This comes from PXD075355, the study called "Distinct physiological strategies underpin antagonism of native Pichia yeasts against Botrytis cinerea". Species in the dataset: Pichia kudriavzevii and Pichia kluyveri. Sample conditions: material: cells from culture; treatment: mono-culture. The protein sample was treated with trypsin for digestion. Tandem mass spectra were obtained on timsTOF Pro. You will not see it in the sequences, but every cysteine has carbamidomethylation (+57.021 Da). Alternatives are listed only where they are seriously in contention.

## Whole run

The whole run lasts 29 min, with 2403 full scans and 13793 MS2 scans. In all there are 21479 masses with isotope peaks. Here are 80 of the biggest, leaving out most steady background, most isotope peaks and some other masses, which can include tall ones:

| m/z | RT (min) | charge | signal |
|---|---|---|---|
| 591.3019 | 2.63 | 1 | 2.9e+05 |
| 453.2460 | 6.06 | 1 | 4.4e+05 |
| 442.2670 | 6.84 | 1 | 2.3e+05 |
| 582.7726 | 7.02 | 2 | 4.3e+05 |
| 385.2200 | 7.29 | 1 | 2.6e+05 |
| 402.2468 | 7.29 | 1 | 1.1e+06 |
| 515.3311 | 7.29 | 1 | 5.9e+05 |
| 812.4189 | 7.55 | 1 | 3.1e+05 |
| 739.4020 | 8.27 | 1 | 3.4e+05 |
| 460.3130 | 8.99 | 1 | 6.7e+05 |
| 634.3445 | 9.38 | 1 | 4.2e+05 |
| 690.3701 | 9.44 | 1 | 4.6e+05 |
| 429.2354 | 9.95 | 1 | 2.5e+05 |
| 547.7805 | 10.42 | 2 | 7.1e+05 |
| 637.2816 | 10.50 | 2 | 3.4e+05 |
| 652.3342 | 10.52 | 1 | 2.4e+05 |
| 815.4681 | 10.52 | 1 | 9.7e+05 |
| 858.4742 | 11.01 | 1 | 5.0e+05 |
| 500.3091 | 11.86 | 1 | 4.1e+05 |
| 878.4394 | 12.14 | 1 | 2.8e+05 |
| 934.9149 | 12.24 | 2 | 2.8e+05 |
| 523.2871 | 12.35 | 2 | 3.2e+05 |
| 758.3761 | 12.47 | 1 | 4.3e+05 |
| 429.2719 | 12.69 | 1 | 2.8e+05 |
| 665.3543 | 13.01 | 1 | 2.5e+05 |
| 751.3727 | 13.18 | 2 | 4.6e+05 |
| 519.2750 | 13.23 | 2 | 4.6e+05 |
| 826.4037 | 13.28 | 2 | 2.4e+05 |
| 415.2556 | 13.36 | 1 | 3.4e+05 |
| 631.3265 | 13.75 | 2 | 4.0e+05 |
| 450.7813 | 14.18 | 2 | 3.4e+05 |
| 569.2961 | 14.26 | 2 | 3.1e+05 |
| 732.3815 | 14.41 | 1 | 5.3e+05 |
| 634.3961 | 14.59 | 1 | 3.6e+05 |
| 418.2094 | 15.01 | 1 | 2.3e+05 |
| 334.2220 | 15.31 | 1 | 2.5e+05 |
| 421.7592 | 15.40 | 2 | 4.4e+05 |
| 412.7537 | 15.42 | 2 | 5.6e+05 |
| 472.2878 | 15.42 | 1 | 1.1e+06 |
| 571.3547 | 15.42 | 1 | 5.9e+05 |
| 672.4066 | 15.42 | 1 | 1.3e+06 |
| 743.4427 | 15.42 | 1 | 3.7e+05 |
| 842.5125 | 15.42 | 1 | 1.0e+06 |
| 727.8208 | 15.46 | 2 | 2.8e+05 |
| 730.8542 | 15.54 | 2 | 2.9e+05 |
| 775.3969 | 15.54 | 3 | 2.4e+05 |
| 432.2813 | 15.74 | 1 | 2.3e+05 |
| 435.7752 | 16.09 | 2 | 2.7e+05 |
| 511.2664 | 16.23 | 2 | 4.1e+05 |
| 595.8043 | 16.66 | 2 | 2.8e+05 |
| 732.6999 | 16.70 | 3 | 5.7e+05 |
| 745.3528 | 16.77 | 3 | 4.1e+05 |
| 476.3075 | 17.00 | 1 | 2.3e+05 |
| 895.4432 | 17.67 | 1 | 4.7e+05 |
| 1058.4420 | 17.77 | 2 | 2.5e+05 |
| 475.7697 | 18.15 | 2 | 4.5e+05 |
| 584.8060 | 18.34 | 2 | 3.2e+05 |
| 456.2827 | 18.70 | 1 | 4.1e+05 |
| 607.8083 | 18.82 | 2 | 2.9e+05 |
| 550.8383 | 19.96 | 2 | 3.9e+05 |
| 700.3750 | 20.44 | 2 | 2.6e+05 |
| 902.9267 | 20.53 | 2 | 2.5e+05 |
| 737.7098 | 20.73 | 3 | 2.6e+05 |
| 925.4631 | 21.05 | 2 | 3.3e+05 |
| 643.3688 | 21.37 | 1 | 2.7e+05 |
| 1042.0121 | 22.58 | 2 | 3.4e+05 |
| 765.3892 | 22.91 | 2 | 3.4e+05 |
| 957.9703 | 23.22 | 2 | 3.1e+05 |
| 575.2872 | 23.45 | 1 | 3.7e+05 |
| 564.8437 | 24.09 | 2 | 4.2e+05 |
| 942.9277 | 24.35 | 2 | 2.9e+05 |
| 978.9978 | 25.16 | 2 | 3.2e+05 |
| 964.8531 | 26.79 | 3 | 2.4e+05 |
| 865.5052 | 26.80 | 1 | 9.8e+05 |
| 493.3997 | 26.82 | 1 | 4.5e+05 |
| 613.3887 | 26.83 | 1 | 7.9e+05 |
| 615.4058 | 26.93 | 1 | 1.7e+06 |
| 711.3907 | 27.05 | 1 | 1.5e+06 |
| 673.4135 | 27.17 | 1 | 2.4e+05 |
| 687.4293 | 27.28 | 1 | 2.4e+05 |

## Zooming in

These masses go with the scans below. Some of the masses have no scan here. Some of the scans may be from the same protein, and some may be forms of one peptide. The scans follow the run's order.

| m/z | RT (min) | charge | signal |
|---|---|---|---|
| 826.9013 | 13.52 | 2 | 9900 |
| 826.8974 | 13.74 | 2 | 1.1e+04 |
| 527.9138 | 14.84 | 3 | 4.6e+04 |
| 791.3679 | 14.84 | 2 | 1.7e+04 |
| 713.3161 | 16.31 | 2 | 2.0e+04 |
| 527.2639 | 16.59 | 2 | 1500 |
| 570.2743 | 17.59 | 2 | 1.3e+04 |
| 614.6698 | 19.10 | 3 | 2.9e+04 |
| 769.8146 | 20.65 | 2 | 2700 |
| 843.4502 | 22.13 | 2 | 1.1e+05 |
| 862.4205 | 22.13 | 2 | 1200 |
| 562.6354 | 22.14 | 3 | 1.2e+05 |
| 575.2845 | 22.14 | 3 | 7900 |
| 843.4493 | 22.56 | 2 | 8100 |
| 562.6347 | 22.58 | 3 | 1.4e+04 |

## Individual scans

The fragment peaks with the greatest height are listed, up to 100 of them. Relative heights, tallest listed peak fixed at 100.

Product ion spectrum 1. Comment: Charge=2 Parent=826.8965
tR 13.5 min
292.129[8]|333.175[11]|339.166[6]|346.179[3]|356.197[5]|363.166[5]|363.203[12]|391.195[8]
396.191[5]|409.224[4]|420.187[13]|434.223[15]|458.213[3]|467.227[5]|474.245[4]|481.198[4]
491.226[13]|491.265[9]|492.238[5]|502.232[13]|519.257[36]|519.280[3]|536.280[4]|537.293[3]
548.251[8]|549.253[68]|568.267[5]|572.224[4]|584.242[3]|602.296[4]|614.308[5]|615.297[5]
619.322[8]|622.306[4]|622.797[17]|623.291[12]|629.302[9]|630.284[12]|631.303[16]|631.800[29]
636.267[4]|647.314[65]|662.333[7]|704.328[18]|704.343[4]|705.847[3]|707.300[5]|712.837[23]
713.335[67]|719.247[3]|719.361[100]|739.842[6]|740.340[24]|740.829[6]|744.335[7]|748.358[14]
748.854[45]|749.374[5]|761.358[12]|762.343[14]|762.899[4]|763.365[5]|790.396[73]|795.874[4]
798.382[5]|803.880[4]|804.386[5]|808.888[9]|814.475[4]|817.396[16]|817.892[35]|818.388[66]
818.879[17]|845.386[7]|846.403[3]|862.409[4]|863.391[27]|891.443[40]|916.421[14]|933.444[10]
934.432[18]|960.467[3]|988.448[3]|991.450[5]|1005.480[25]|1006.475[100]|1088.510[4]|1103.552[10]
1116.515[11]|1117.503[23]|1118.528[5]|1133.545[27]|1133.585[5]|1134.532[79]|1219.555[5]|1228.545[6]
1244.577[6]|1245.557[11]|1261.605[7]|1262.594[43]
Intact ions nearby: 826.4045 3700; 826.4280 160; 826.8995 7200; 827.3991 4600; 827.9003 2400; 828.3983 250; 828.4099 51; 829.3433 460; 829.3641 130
First choice: GVAYQQN[Deamidated]TAGLDTDAK
Probability: 99%
Protein: 1,3-beta-glucanosyltransferase (C5L36_0B08490, A0A2U9R2R3)
Annotated peaks:
1006.475	y10+
719.361	y7+
1134.532	y11+
790.396	y8+
549.253	y5+
713.335	y13++
818.388	parent-NH3++
647.314	b6+
748.854	y14++
1262.594	y12+
891.443	y9+
519.257	b5+
817.892	parent-H2O++
631.800	y12++
863.391	b8+
740.340	y14-NH3++
1117.503	y11-NH3+
704.328	y13-H2O++
934.432	b9+
622.797	y12-H2O++
434.223	y4+
916.421	b9-H2O+
762.343	b7+
420.187	YQQ internal
502.232	b5-NH3+
491.226	AYQQ internal
630.284	b6-NH3+
623.291	y12-NH3++
363.203	a4+
1245.557	y12-NH3+
1116.515	y11-H2O+
333.175	y3+
629.302	b6-H2O+
491.265	a5+
619.322	a6+
391.195	b4+
292.129	YQ internal
662.333	y6+
845.386	b8-H2O+
744.335	b7-H2O+
739.842	y14-H2O++
1244.577	y12-H2O+
991.450	b10+
363.166	AYQ internal
1219.555	b12+
798.382	y15++
988.448	y10-H2O+

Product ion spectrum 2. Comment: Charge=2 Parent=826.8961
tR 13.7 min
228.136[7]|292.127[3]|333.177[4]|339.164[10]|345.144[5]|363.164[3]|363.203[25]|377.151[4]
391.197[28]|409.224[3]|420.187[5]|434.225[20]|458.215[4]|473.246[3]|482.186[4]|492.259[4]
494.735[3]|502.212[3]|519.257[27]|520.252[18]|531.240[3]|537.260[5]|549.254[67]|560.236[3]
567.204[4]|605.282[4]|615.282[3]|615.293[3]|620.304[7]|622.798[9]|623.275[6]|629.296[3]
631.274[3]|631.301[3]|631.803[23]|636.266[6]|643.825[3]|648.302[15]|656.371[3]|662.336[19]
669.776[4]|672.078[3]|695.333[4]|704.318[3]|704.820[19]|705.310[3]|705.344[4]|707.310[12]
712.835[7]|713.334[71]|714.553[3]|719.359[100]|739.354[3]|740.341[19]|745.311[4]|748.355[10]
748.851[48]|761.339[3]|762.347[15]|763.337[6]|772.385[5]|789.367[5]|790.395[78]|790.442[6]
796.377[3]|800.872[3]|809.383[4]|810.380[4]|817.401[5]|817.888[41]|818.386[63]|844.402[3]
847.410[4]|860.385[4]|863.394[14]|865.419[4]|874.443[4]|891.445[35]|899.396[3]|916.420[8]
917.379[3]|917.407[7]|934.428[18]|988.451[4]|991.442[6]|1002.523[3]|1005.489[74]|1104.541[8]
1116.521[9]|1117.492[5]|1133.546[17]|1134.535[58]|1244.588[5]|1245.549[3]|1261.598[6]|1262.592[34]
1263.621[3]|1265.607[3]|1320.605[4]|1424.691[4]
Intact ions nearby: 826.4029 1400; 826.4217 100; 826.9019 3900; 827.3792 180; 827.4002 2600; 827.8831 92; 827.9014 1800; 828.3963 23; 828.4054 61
The same precursor as scan 1 and at about the same time. A modification may sit on another residue here, which would move the fragments between the two sites. Recurring here: that scan's y7+, y8+, y9+, y11+, y12+, y12++, y13++ and y14++.
First choice: GVAYQQ[Deamidated]NTAGLDTDAK
Probability: 98%
Protein: 1,3-beta-glucanosyltransferase (C5L36_0B08490, A0A2U9R2R3)
Annotated peaks:
719.359	y7+
790.395	y8+
1005.489	y10+
713.334	y13++
549.254	y5+
818.386	parent-NH3++
1134.535	y11+
748.851	y14++
817.888	parent-H2O++
891.445	y9+
1262.592	y12+
391.197	b4+
519.257	b5+
363.203	a4+
631.803	y12++
434.225	y4+
662.336	y6+
740.341	y14-NH3++
704.820	y13-NH3++
934.428	b9+
648.302	b6+
762.347	b7+
863.394	b8+
1116.521	y11-H2O+
622.798	y12-H2O++
1104.541	b11+
916.420	b9-H2O+
917.407	b9-NH3+
620.304	a6+
228.136	b3+
991.442	b10+
623.275	y12-NH3++
1244.588	y12-H2O+
789.367	y15-H2O++
1117.492	y11-NH3+
345.144	Q[Deamidated]NT internal
772.385	y8-H2O+
333.177	y3+
745.311	b7-NH3+
988.451	y10-NH3+
1320.605	b13+
494.735	y10-NH3++
704.318	y13-H2O++
1245.549	y12-NH3+
531.240	y5-H2O+
631.274	b6-NH3+

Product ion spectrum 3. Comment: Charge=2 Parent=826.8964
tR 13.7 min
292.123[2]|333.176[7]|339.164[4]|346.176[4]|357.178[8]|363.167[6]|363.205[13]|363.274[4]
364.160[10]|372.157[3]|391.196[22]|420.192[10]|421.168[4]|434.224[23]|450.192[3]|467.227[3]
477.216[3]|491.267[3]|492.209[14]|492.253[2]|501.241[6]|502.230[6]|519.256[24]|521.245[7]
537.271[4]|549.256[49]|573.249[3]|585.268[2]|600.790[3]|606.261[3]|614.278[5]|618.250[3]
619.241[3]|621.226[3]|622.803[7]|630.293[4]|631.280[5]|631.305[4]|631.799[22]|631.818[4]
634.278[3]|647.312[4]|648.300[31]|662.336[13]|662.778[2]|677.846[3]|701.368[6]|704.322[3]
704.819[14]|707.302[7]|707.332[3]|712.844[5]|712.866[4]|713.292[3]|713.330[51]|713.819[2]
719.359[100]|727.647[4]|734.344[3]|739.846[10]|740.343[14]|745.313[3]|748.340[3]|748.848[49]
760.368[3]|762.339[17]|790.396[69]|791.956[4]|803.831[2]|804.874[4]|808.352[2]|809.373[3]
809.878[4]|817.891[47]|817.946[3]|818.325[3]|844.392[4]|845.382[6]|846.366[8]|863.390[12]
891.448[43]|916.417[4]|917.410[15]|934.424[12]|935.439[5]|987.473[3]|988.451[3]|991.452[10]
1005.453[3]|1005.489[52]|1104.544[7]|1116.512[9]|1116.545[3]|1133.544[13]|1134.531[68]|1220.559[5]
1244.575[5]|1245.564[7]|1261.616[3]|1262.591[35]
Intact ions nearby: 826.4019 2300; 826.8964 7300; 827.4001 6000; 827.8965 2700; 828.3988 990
Same precursor as scan 1 and at about the same time. A modification may sit on another residue here, which would move the fragments between the two sites. Recurring here: that scan's y7+, y8+, y9+, y11+, y12+, y12++, y13++ and y14++.
First choice: GVAYQQ[Deamidated]NTAGLDTDAK
Probability: 99%
Protein: 1,3-beta-glucanosyltransferase (C5L36_0B08490, A0A2U9R2R3)
Annotated peaks:
719.359	y7+
790.396	y8+
1134.531	y11+
1005.489	y10+
713.330	y13++
549.256	y5+
748.848	y14++
817.891	parent-H2O++
891.448	y9+
1262.591	y12+
648.300	b6+
519.256	b5+
434.224	y4+
631.799	y12++
391.196	b4+
762.339	b7+
917.410	b9-NH3+
740.343	y14-NH3++
492.209	AYQQ[Deamidated] internal
704.819	y13-NH3++
662.336	y6+
363.205	a4+
863.390	b8+
934.424	b9+
991.452	b10+
739.846	y14-H2O++
1116.512	y11-H2O+
846.366	b8-NH3+
357.178	AGLD internal
1104.544	b11+
1245.564	y12-NH3+
333.176	y3+
502.230	b5-NH3+
845.382	b8-H2O+
363.167	AYQ internal
501.241	b5-H2O+
1244.575	y12-H2O+
631.280	b6-NH3+
630.293	b6-H2O+
916.417	b9-H2O+
745.313	b7-NH3+
988.451	y10-NH3+
987.473	y10-H2O+
734.344	a7+
704.322	y13-H2O++

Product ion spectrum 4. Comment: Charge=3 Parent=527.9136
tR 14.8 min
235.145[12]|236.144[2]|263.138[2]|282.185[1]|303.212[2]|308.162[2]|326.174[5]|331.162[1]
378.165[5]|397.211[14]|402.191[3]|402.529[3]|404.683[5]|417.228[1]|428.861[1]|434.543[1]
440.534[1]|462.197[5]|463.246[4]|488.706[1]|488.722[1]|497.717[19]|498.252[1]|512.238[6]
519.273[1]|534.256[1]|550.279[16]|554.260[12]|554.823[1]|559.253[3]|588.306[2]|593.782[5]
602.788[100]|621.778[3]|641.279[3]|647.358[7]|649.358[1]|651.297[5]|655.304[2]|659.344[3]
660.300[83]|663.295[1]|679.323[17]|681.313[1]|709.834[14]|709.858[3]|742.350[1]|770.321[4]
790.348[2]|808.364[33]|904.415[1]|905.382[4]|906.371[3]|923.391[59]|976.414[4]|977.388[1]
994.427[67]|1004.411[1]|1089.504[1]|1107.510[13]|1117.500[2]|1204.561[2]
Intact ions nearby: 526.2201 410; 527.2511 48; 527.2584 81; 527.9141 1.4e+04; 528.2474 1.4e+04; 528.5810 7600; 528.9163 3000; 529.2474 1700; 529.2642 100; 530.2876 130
First choice: YVDPLADEESCKR
Probability: 99%
Protein: 1,3-beta-glucanosyltransferase (C5L36_0B08490, A0A2U9R2R3)
Annotated peaks:
602.788	y10++
660.300	y11++
994.427	y8+
923.391	y7+
808.364	y6+
497.717	y8++
679.323	y5+
550.279	y4+
709.834	y12++
397.211	DPLA internal
1107.510	y9+
235.145	a2+
554.260	y9++
593.782	y10-H2O++
326.174	DPL internal
378.165	b3+
404.683	y6++
462.197	y7++
651.297	y11-H2O++
905.382	y7-H2O+
463.246	y3+
976.414	y8-H2O+
402.529	y10+++ M+1
402.191	y10+++
906.371	y7-NH3+
659.344	b6+
303.212	y2+
588.306	b5+
790.348	y6-H2O+
263.138	b2+
1204.561	y10+
440.534	y11+++
1089.504	y9-H2O+
488.706	y8-H2O++
977.388	y8-NH3+
331.162	y5-H2O++

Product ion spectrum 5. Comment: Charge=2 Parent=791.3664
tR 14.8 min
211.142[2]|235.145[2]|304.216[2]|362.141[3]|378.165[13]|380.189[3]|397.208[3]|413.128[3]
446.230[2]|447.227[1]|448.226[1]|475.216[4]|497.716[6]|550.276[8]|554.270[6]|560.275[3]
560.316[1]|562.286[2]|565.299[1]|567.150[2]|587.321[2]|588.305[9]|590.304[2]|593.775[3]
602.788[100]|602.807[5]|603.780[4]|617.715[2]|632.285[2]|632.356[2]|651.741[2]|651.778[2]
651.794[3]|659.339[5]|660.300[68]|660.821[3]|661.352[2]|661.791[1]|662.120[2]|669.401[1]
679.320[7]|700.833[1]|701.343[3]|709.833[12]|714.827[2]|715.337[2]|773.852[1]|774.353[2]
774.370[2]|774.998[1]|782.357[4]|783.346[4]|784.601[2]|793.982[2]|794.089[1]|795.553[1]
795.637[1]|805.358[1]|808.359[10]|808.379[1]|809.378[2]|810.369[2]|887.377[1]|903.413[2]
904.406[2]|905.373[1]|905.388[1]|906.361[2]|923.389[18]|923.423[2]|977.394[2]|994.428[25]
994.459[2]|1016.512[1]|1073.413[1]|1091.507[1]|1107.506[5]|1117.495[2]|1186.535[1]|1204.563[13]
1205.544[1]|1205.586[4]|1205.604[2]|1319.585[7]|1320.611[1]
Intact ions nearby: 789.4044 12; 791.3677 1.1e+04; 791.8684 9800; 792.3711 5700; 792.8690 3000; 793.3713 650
Same neutral mass as scan 4, in a different charge state and at about the same time. Shared peaks include scan 4's y7+, y8+, y8++, y9+, y10+, y10++, y11++ and y12++.
First choice: YVDPLADEESCKR
Probability: 99%
Protein: 1,3-beta-glucanosyltransferase (C5L36_0B08490, A0A2U9R2R3)
Annotated peaks:
602.788	y10++
660.300	y11++
994.428	y8+
923.389	y7+
378.165	b3+
1204.563	y10+
709.833	y12++
808.359	y6+
588.305	b5+
550.276	y4+
679.320	y5+
1319.585	y11+
497.716	y8++
659.339	b6+
1107.506	y9+
475.216	b4+
782.357	parent-H2O++
397.208	DPLA internal
593.775	y10-H2O++
774.370	b7+
651.778	y11-NH3++
235.145	a2+
903.413	b8+
906.361	y7-NH3+
977.394	y8-NH3+
700.833	y12-H2O++
905.373	y7-H2O+
447.227	a4+

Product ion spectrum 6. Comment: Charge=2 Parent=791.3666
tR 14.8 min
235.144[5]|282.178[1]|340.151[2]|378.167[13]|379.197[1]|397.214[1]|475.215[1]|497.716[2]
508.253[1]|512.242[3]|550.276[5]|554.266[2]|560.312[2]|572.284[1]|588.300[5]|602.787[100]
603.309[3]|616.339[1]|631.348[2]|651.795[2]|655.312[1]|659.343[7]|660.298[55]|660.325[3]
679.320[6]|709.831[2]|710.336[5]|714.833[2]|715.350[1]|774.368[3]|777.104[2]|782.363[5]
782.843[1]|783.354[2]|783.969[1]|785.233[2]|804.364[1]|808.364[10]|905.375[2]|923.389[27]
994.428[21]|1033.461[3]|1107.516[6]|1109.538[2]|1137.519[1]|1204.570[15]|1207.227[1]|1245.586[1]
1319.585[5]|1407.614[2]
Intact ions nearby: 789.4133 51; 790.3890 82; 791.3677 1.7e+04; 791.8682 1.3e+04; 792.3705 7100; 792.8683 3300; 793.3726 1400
Same neutral mass as scan 4, at another charge and at about the same time. The peaks in common include that scan's y8+, y8++, y9+, y9++, y10+, y10++, y11++ and y12++.
First choice: YVDPLADEESCKR
Probability: 99%
Protein: 1,3-beta-glucanosyltransferase (C5L36_0B08490, A0A2U9R2R3)
Annotated peaks:
602.787	y10++
660.298	y11++
923.389	y7+
994.428	y8+
1204.570	y10+
378.167	b3+
808.364	y6+
659.343	b6+
1107.516	y9+
679.320	y5+
782.363	parent-H2O++
235.144	a2+
550.276	y4+
1319.585	y11+
588.300	b5+
774.368	b7+
554.266	y9++
497.716	y8++
651.795	y11-NH3++
631.348	a6+
709.831	y12++
560.312	a5+
905.375	y7-H2O+
1407.614	b12+
475.215	b4+
782.843	parent-NH3++

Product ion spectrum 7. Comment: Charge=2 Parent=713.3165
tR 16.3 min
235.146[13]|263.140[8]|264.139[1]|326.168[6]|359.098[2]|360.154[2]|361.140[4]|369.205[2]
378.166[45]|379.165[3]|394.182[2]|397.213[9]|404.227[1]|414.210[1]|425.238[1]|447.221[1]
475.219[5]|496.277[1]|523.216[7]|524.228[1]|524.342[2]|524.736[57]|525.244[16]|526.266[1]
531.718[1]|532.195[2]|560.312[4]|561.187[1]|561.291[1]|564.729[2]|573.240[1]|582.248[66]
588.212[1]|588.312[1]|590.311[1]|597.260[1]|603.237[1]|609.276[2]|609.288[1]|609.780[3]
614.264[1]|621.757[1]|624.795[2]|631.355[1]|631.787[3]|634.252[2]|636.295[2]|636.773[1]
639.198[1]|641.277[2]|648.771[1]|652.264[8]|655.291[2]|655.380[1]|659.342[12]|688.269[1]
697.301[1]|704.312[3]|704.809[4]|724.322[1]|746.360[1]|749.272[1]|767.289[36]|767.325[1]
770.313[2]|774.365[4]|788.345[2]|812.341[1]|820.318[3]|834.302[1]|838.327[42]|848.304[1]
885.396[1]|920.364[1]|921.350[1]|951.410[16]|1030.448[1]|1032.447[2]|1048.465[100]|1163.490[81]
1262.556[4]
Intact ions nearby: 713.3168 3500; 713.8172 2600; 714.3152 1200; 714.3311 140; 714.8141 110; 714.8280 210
Compared with scan 5, the neutral mass is about 156.10 Da lighter. Shared peaks include that scan's b3+, b4+, b5+, b6+ and b7+. Shifted by that mass: that scan's y4+ to 394.182 (y3+ here), y5+ to 523.216 (y4+ here), y6+ to 652.264 (y5+ here), y7+ to 767.289 (y6+ here), y8+ to 838.327 (y7+ here).
First choice: YVDPLADEESCK
Probability: 99%
Protein: 1,3-beta-glucanosyltransferase (C5L36_0B08490, A0A2U9R2R3)
Annotated peaks:
1048.465	y9+
1163.490	y10+
582.248	y10++
524.736	y9++
378.166	b3+
838.327	y7+
767.289	y6+
951.410	y8+
235.146	a2+
659.342	b6+
652.264	y5+
263.140	b2+
523.216	y4+
475.219	b4+
774.365	b7+
704.809	parent-NH3++
1262.556	y11+
560.312	a5+
631.787	y11++
820.318	y7-H2O+
704.312	parent-H2O++
1032.447	b9+
360.154	b3-H2O+
634.252	y5-H2O+
394.182	y3+
655.291	PLADEE internal
885.396	b8-H2O+
425.238	VDPL internal
1030.448	y9-H2O+
749.272	y6-H2O+
588.312	b5+
573.240	y10-H2O++

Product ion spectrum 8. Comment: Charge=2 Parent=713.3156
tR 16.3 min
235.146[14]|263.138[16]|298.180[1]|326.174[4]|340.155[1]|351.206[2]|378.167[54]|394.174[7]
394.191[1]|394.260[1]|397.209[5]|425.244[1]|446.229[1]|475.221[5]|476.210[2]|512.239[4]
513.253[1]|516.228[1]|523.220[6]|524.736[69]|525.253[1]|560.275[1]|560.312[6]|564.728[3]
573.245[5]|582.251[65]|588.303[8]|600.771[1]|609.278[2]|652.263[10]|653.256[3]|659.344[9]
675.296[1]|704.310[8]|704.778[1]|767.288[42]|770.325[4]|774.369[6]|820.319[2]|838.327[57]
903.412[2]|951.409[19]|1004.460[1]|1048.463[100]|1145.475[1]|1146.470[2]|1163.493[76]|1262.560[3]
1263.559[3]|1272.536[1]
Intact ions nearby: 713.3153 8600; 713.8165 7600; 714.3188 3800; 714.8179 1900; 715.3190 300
Same precursor as scan 7 and at about the same time. Shared peaks include scan 7's y6+, y7+, y8+, y9+, y9++, y10+, y10++ and y11+.
First choice: YVDPLADEESCK
Probability: 99%
Protein: 1,3-beta-glucanosyltransferase (C5L36_0B08490, A0A2U9R2R3)
Annotated peaks:
1048.463	y9+
1163.493	y10+
524.736	y9++
582.251	y10++
838.327	y7+
378.167	b3+
767.288	y6+
951.409	y8+
263.138	b2+
235.146	a2+
652.263	y5+
659.344	b6+
588.303	b5+
704.310	parent-H2O++
394.174	y3+
523.220	y4+
774.369	b7+
560.312	a5+
573.245	y10-H2O++
397.209	DPLA internal
475.221	b4+
326.174	DPL internal
1263.559	y11+ M+1
1262.560	y11+
476.210	y8++
820.319	y7-H2O+
1146.470	y10-NH3+
903.412	b8+
425.244	VDPL internal
1145.475	y10-H2O+

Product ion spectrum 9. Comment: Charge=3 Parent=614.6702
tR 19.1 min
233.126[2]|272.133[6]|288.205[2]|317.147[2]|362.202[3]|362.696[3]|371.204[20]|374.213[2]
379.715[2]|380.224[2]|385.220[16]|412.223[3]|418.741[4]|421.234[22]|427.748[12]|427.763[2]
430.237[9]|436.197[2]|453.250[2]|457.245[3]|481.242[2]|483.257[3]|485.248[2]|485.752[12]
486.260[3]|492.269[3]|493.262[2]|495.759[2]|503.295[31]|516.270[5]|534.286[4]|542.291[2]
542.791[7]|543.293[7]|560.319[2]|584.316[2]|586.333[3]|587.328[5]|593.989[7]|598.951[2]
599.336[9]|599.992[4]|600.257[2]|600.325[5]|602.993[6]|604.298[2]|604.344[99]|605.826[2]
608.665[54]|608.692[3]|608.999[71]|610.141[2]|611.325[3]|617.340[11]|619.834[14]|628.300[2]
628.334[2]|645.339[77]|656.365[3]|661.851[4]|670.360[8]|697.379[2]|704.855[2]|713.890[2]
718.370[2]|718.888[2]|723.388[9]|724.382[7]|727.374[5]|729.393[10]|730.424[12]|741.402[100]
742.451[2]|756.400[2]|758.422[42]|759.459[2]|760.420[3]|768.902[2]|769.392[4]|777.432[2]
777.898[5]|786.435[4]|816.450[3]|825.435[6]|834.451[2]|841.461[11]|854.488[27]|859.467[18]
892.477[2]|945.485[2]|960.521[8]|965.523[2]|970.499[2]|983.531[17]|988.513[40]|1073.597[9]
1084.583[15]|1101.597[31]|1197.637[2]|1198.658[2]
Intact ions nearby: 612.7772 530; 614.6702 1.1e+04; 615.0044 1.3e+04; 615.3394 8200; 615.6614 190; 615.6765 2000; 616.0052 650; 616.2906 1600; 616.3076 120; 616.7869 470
First choice: RDIPYLTELHTNTIR
Probability: 99%
Protein: 1,3-beta-glucanosyltransferase (C5L36_0B08490, A0A2U9R2R3)
Annotated peaks:
741.402	y6+
604.344	y5+
645.339	b5+
608.999	parent-NH3+++
608.665	parent-H2O+++
758.422	b6+
988.513	b8+
503.295	y4+
1101.597	b9+
854.488	y7+
421.234	b7-H2O++
371.204	y6++
859.467	b7+
983.531	y8+
385.220	b3+
1084.583	y9+
619.834	b10++
730.424	a6+
427.748	y7++
485.752	b8-H2O++
841.461	b7-H2O+
617.340	a5+
729.393	y12++
723.388	y6-H2O+
1073.597	a9+
430.237	b7++
599.336	y10++
670.360	b11++
960.521	a8+
724.382	y6-NH3+
543.293	y9++ M+1
542.791	y9++
825.435	b14-H2O++
272.133	b2+
727.374	b12++
777.898	b13++
534.286	y9-NH3++
418.741	y7-H2O++
661.851	b11-NH3++
769.392	b13-NH3++
586.333	y5-H2O+
483.257	y8-H2O++
492.269	y8++
362.696	y6-NH3++
611.325	b10-NH3++
362.202	y6-H2O++
379.715	b6++
777.432	y13-NH3++
970.499	b8-H2O+
768.902	b13-H2O++
481.242	TELH internal
965.523	y8-H2O+
718.370	b12-H2O++
834.451	b14++
317.147	TNT internal
542.291	b9-H2O++
604.298	PYLTE internal
233.126	b4-NH3++
288.205	y2+

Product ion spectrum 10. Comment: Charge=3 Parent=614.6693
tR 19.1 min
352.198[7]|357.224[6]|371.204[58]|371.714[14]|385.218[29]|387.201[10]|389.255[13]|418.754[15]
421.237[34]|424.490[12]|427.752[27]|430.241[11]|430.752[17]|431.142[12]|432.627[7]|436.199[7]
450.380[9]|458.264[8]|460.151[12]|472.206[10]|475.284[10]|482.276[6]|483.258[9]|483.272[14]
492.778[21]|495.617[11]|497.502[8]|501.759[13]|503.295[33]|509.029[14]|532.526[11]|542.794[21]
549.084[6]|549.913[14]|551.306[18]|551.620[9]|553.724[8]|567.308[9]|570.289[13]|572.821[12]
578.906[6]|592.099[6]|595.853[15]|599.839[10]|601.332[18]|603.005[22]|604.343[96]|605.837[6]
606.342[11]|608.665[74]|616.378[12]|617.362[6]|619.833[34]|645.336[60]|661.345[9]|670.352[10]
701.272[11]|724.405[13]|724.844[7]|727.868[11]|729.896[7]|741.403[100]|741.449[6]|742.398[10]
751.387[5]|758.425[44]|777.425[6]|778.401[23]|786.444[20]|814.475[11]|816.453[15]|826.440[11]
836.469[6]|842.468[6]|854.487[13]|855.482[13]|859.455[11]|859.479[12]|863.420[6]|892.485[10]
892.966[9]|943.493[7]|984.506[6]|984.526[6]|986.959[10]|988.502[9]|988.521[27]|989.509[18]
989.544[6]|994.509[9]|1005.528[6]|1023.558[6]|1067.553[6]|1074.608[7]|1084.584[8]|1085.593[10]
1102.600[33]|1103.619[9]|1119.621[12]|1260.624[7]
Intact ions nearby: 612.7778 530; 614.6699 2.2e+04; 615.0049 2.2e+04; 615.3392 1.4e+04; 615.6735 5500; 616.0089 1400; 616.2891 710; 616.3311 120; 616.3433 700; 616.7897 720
Same precursor as scan 9 and at about the same time. The peaks in common include that scan's y4+, y5+, y6+, y6++, y7+, y7++, y9+ and y9++.
First choice: RDIPYLTELHTNTIR
Probability: 99%
Protein: 1,3-beta-glucanosyltransferase (C5L36_0B08490, A0A2U9R2R3)
Annotated peaks:
741.403	y6+
604.343	y5+
608.665	parent-H2O+++
645.336	b5+
371.204	y6++
758.425	b6+
619.833	b10++
421.237	b7-H2O++
503.295	y4+
385.218	b3+
427.752	y7++
542.794	y9++
551.306	b9++
855.482	y7+ M+1
389.255	y3+
854.487	y7+
859.479	b7+
430.241	b7++
670.352	b11++
1085.593	y9+ M+1
661.345	b11-H2O++
483.258	y8-H2O++
988.502	b8+
1084.584	y9+
352.198	LHT internal
836.469	y7-H2O+
777.425	y13-NH3++
1067.553	y9-NH3+
482.276	b4+
357.224	a3+

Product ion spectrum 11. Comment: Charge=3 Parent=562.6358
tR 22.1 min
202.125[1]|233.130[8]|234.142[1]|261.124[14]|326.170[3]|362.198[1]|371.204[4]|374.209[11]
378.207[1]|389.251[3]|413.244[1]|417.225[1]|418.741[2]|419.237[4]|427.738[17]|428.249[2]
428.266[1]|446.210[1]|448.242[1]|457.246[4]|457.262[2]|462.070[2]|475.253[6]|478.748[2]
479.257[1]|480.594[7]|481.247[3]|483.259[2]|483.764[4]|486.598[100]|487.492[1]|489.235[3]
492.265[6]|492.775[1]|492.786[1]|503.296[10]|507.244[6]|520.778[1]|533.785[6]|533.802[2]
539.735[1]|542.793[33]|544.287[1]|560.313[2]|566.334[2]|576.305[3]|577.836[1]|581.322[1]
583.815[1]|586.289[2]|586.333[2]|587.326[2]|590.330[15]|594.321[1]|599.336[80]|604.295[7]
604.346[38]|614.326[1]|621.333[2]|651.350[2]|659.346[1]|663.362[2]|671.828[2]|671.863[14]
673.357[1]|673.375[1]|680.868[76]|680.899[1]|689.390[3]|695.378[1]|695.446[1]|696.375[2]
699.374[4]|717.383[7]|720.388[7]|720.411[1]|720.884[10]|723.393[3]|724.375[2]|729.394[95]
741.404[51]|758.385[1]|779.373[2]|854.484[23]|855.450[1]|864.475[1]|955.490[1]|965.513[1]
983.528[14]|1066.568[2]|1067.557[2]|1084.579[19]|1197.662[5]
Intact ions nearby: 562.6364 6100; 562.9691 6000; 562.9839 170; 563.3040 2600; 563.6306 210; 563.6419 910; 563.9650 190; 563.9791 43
Against scan 10, the neutral mass is about 156.10 Da lighter. Recurring here: scan 10's y3+, y4+, y5+, y6+, y6++, y7+, y9+ and y9++. Shifted by that mass: scan 10's b4+ to 326.170 (b3+ here), b5+ to 489.235 (b4+ here).
First choice: DIPYLTELHTNTIR
Probability: 99%
Protein: 1,3-beta-glucanosyltransferase (C5L36_0B08490, A0A2U9R2R3)
Annotated peaks:
486.598	y12+++
729.394	y12++
599.336	y10++
680.868	y11++
741.404	y6+
604.346	y5+
542.793	y9++
854.484	y7+
1084.579	y9+
590.330	y10-H2O++
671.863	y11-H2O++
983.528	y8+
261.124	PY internal
374.209	IPY internal
503.296	y4+
720.884	y12-NH3++
233.130	PY-CO internal
720.388	y12-H2O++
717.383	PYLTEL internal
604.295	PYLTE internal
533.785	y9-H2O++
492.265	y8++
507.244	YLTE internal
475.253	PYLT internal
1197.662	y10+
371.204	y6++
419.237	y7-NH3++
489.235	b4+
326.170	b3+
389.251	y3+
723.393	y6-H2O+
586.333	y5-H2O+
418.741	y7-H2O++
483.259	y8-H2O++
1066.568	y9-H2O+
724.375	y6-NH3+
1067.557	y9-NH3+
362.198	y6-H2O++
965.513	y8-H2O+

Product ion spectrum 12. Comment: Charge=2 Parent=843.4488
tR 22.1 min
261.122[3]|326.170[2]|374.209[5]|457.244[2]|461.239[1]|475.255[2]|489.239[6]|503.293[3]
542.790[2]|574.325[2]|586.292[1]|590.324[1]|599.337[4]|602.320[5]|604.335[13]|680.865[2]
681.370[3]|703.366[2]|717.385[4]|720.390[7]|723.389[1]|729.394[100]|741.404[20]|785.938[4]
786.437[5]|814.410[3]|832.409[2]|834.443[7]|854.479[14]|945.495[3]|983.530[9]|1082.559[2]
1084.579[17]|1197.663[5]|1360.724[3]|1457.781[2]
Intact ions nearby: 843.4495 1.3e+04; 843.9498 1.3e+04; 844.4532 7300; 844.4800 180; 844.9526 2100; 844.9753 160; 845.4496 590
Same neutral mass as scan 11, at another charge and at about the same time. The peaks in common include scan 11's y7+, y8+, y9+, y9++, y10+, y10++, y11++ and y12++.
First choice: DIPYLTELHTNTIR
Probability: 99%
Protein: 1,3-beta-glucanosyltransferase (C5L36_0B08490, A0A2U9R2R3)
Annotated peaks:
729.394	y12++
741.404	y6+
1084.579	y9+
854.479	y7+
604.335	y5+
983.530	y8+
834.443	parent-H2O++
720.390	y12-H2O++
489.239	b4+
602.320	b5+
1197.663	y10+
374.209	IPY internal
786.437	y13++ M+1
599.337	y10++
785.938	y13++
717.385	PYLTEL internal
945.495	b8+
261.122	PY internal
814.410	b7-H2O+
503.293	y4+
1360.724	y11+
681.370	y11++ M+1
832.409	b7+
475.255	PYLT internal
542.790	y9++
1457.781	y12+
574.325	a5+
703.366	b6+
1082.559	b9+
326.170	b3+
680.865	y11++
590.324	y10-H2O++
723.389	y6-H2O+
461.239	a4+

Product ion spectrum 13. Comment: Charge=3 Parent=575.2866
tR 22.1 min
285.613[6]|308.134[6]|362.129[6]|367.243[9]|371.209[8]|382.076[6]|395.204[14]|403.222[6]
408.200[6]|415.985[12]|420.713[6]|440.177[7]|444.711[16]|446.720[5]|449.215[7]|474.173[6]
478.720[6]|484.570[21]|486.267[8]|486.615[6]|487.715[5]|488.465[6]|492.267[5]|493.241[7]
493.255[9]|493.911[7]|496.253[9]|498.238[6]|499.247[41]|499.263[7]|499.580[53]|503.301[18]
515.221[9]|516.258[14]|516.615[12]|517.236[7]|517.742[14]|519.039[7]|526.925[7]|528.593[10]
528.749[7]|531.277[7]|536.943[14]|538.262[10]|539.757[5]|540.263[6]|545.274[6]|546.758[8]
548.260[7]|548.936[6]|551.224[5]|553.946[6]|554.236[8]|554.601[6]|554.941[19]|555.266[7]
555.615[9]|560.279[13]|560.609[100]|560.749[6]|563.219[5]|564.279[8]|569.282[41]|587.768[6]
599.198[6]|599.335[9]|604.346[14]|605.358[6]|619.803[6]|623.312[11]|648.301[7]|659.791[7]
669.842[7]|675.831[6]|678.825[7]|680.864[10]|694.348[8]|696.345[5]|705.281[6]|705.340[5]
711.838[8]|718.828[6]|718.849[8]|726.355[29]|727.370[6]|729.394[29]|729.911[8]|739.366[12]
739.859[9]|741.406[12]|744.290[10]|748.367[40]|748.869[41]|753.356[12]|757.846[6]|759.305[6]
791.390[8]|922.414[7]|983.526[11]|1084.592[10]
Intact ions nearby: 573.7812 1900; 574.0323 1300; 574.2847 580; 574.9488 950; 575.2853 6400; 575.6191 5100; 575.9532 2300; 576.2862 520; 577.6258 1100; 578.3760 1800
Relative to scan 11, the neutral mass is about 37.95 Da heavier. Shared peaks include scan 11's y6+, y6++, y8+, y8++, y9+, y10++, y11++ and y12++.
First choice: DIPYLTELHTNTIR plus a potassium ion in place of a proton (+37.956 Da), site not determined
Probability: 90%
Protein: 1,3-beta-glucanosyltransferase (C5L36_0B08490, A0A2U9R2R3)
Annotated peaks:
569.282	parent-H2O+++
729.394	y12++
503.301	y4+
604.346	y5+
741.406	y6+
983.526	y8+
1084.592	y9+
680.864	y11++
599.335	y10++
371.209	y6++
486.267	y4-NH3+
659.791	b11-NH3++
560.749	b9++
718.828	b12++
492.267	y8++

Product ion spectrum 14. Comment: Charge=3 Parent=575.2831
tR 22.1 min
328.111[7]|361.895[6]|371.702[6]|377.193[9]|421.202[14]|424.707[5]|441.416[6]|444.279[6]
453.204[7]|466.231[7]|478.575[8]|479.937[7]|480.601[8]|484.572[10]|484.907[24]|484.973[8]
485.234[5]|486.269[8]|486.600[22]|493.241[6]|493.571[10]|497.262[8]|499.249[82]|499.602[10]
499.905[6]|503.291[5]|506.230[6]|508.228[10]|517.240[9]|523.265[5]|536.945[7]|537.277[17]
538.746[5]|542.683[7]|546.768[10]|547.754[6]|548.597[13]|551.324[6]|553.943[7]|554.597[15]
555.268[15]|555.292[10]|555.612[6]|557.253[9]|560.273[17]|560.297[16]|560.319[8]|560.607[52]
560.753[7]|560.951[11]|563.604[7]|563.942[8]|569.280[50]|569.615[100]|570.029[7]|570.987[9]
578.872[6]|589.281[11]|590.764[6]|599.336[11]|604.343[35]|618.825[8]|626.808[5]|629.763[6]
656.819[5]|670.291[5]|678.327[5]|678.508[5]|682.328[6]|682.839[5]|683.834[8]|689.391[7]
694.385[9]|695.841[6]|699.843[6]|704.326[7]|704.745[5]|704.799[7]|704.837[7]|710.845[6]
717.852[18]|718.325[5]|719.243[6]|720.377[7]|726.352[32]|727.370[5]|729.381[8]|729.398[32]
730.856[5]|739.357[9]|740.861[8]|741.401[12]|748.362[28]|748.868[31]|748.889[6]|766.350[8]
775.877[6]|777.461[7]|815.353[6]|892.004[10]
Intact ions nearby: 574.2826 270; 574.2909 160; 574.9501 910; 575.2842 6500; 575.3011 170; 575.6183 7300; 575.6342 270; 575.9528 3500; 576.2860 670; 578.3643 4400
First choice: DIPYLTELHTNTIR and a calcium ion in place of two protons (+37.947 Da), position not fixed by the fragments
Probability: 40%
Close rivals: another sequence or form - 60%
Protein: 1,3-beta-glucanosyltransferase (C5L36_0B08490, A0A2U9R2R3), if the peptide is right
Annotated peaks:
569.615	parent-NH3+++
569.280	parent-H2O+++
604.343	y5+
729.398	y12++
486.600	y12+++
741.401	y6+
599.336	y10++
486.269	y4-NH3+
766.350	b13-H2O++
560.753	b9++
720.377	y12-H2O++
503.291	y4+

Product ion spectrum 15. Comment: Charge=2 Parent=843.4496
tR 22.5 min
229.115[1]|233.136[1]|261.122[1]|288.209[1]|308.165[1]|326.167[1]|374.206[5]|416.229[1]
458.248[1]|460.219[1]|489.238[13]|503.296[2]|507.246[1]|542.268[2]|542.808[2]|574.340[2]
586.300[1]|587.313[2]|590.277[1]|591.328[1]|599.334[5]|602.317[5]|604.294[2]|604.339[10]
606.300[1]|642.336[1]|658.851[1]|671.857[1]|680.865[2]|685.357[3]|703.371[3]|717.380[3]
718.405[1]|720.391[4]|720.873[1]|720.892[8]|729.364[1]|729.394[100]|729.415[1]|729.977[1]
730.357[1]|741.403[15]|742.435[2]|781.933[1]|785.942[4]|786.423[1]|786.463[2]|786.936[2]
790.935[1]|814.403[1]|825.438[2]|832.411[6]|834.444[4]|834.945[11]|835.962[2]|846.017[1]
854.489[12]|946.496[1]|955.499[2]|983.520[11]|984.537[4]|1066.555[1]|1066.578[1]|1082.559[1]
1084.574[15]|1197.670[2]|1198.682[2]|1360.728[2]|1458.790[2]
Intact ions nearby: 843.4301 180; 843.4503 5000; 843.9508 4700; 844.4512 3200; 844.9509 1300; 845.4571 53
Same neutral mass as scan 11, at another charge and at about the same time. Recurring here: scan 11's y6+, y7+, y8+, y9+, y10+, y10++, y11++ and y12++.
First choice: DIPYLTELHTNTIR
Probability: 99%
Protein: 1,3-beta-glucanosyltransferase (C5L36_0B08490, A0A2U9R2R3)
Annotated peaks:
729.394	y12++
741.403	y6+
1084.574	y9+
489.238	b4+
854.489	y7+
983.520	y8+
834.945	parent-NH3++
604.339	y5+
832.411	b7+
602.317	b5+
374.206	IPY internal
599.334	y10++
785.942	y13++
720.391	y12-H2O++
834.444	parent-H2O++
703.371	b6+
717.380	PYLTEL internal
685.357	b6-H2O+
1198.682	y10+ M+1
1197.670	y10+
1360.728	y11+
680.865	y11++
503.296	y4+
587.313	y5-NH3+
1066.555	y9-H2O+
1082.559	b9+
671.857	y11-H2O++
326.167	b3+
720.873	y12-NH3++
814.403	b7-H2O+
308.165	b3-H2O+
229.115	b2+
507.246	YLTE internal

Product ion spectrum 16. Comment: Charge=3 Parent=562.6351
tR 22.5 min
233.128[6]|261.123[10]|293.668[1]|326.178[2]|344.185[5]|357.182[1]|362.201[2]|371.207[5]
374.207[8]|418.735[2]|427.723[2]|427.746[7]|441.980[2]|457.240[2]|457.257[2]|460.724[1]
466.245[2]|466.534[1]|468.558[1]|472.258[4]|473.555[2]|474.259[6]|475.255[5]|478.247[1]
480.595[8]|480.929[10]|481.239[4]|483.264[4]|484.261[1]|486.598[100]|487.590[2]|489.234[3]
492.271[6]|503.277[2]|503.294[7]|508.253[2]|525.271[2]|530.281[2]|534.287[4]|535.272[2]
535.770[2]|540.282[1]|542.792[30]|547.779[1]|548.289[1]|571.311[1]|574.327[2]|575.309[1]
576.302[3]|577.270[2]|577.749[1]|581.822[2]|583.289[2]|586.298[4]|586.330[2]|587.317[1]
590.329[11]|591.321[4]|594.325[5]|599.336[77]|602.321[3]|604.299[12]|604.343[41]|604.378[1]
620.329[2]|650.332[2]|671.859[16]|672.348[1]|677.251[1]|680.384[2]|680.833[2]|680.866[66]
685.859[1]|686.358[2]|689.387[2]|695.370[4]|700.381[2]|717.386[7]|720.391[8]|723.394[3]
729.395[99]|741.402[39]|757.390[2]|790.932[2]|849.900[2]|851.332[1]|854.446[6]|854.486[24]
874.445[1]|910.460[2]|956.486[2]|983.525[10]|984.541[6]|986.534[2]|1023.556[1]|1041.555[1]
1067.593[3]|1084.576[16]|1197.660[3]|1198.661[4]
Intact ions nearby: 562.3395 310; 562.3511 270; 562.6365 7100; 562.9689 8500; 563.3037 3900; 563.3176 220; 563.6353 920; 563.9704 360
The same neutral mass as scan 12, in a different charge state and at about the same time. Recurring here: that scan's y7+, y8+, y9+, y9++, y10+, y10++, y11++ and y12++.
First choice: DIPYLTELHTNTIR
Probability: 99%
Protein: 1,3-beta-glucanosyltransferase (C5L36_0B08490, A0A2U9R2R3)
Annotated peaks:
486.598	y12+++
729.395	y12++
599.336	y10++
680.866	y11++
604.343	y5+
741.402	y6+
542.792	y9++
854.486	y7+
1084.576	y9+
671.859	y11-H2O++
604.299	PYLTE internal
590.329	y10-H2O++
983.525	y8+
261.123	PY internal
374.207	IPY internal
720.391	y12-H2O++
503.294	y4+
717.386	PYLTEL internal
427.746	y7++
233.128	PY-CO internal
492.271	y8++
475.255	PYLT internal
371.207	y6++
344.185	LTE internal
1198.661	y10+ M+1
481.239	TELH internal
483.264	y8-H2O++
1197.660	y10+
489.234	b4+
723.394	y6-H2O+
602.321	b5+
586.330	y5-H2O+
362.201	y6-H2O++
574.327	a5+
466.245	LHTN internal
587.317	y5-NH3+
672.348	y11-NH3++
293.668	y5-H2O++

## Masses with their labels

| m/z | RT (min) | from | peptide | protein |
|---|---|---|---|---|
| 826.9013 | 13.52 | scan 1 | GVAYQQN[Deamidated]TAGLDTDAK | 1,3-beta-glucanosyltransferase (A0A2U9R2R3) |
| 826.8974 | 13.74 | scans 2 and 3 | GVAYQQ[Deamidated]NTAGLDTDAK | 1,3-beta-glucanosyltransferase (A0A2U9R2R3) |
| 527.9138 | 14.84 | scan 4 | YVDPLADEESCKR | 1,3-beta-glucanosyltransferase (A0A2U9R2R3) |
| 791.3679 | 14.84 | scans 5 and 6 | YVDPLADEESCKR | 1,3-beta-glucanosyltransferase (A0A2U9R2R3) |
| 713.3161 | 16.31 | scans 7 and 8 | YVDPLADEESCK | 1,3-beta-glucanosyltransferase (A0A2U9R2R3) |
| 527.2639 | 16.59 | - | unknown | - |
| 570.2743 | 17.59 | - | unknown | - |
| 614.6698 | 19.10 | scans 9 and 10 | RDIPYLTELHTNTIR | 1,3-beta-glucanosyltransferase (A0A2U9R2R3) |
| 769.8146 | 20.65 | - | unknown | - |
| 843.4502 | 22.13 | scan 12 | DIPYLTELHTNTIR | 1,3-beta-glucanosyltransferase (A0A2U9R2R3) |
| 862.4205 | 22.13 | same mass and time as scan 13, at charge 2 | DIPYLTELHTNTIR, carrying a potassium ion in place of a proton (+37.956 Da) at an undetermined site | 1,3-beta-glucanosyltransferase (A0A2U9R2R3) |
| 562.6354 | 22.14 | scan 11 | DIPYLTELHTNTIR | 1,3-beta-glucanosyltransferase (A0A2U9R2R3) |
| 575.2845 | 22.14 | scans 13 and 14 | DIPYLTELHTNTIR + a potassium ion in place of a proton (+37.956 Da) (site open) | 1,3-beta-glucanosyltransferase (A0A2U9R2R3) |
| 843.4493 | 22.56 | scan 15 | DIPYLTELHTNTIR | 1,3-beta-glucanosyltransferase (A0A2U9R2R3) |
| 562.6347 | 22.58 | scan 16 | DIPYLTELHTNTIR | 1,3-beta-glucanosyltransferase (A0A2U9R2R3) |

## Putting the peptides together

- Scans 1, 2, 3, 4, 5, 6, 7, 8, 9, 10, 11, 12, 13, 15 and 16: 5 peptides of 1,3-beta-glucanosyltransferase (C5L36_0B08490, A0A2U9R2R3). These scans cover residues 145-187 of its 639 residues. Scan 14 may belong here too.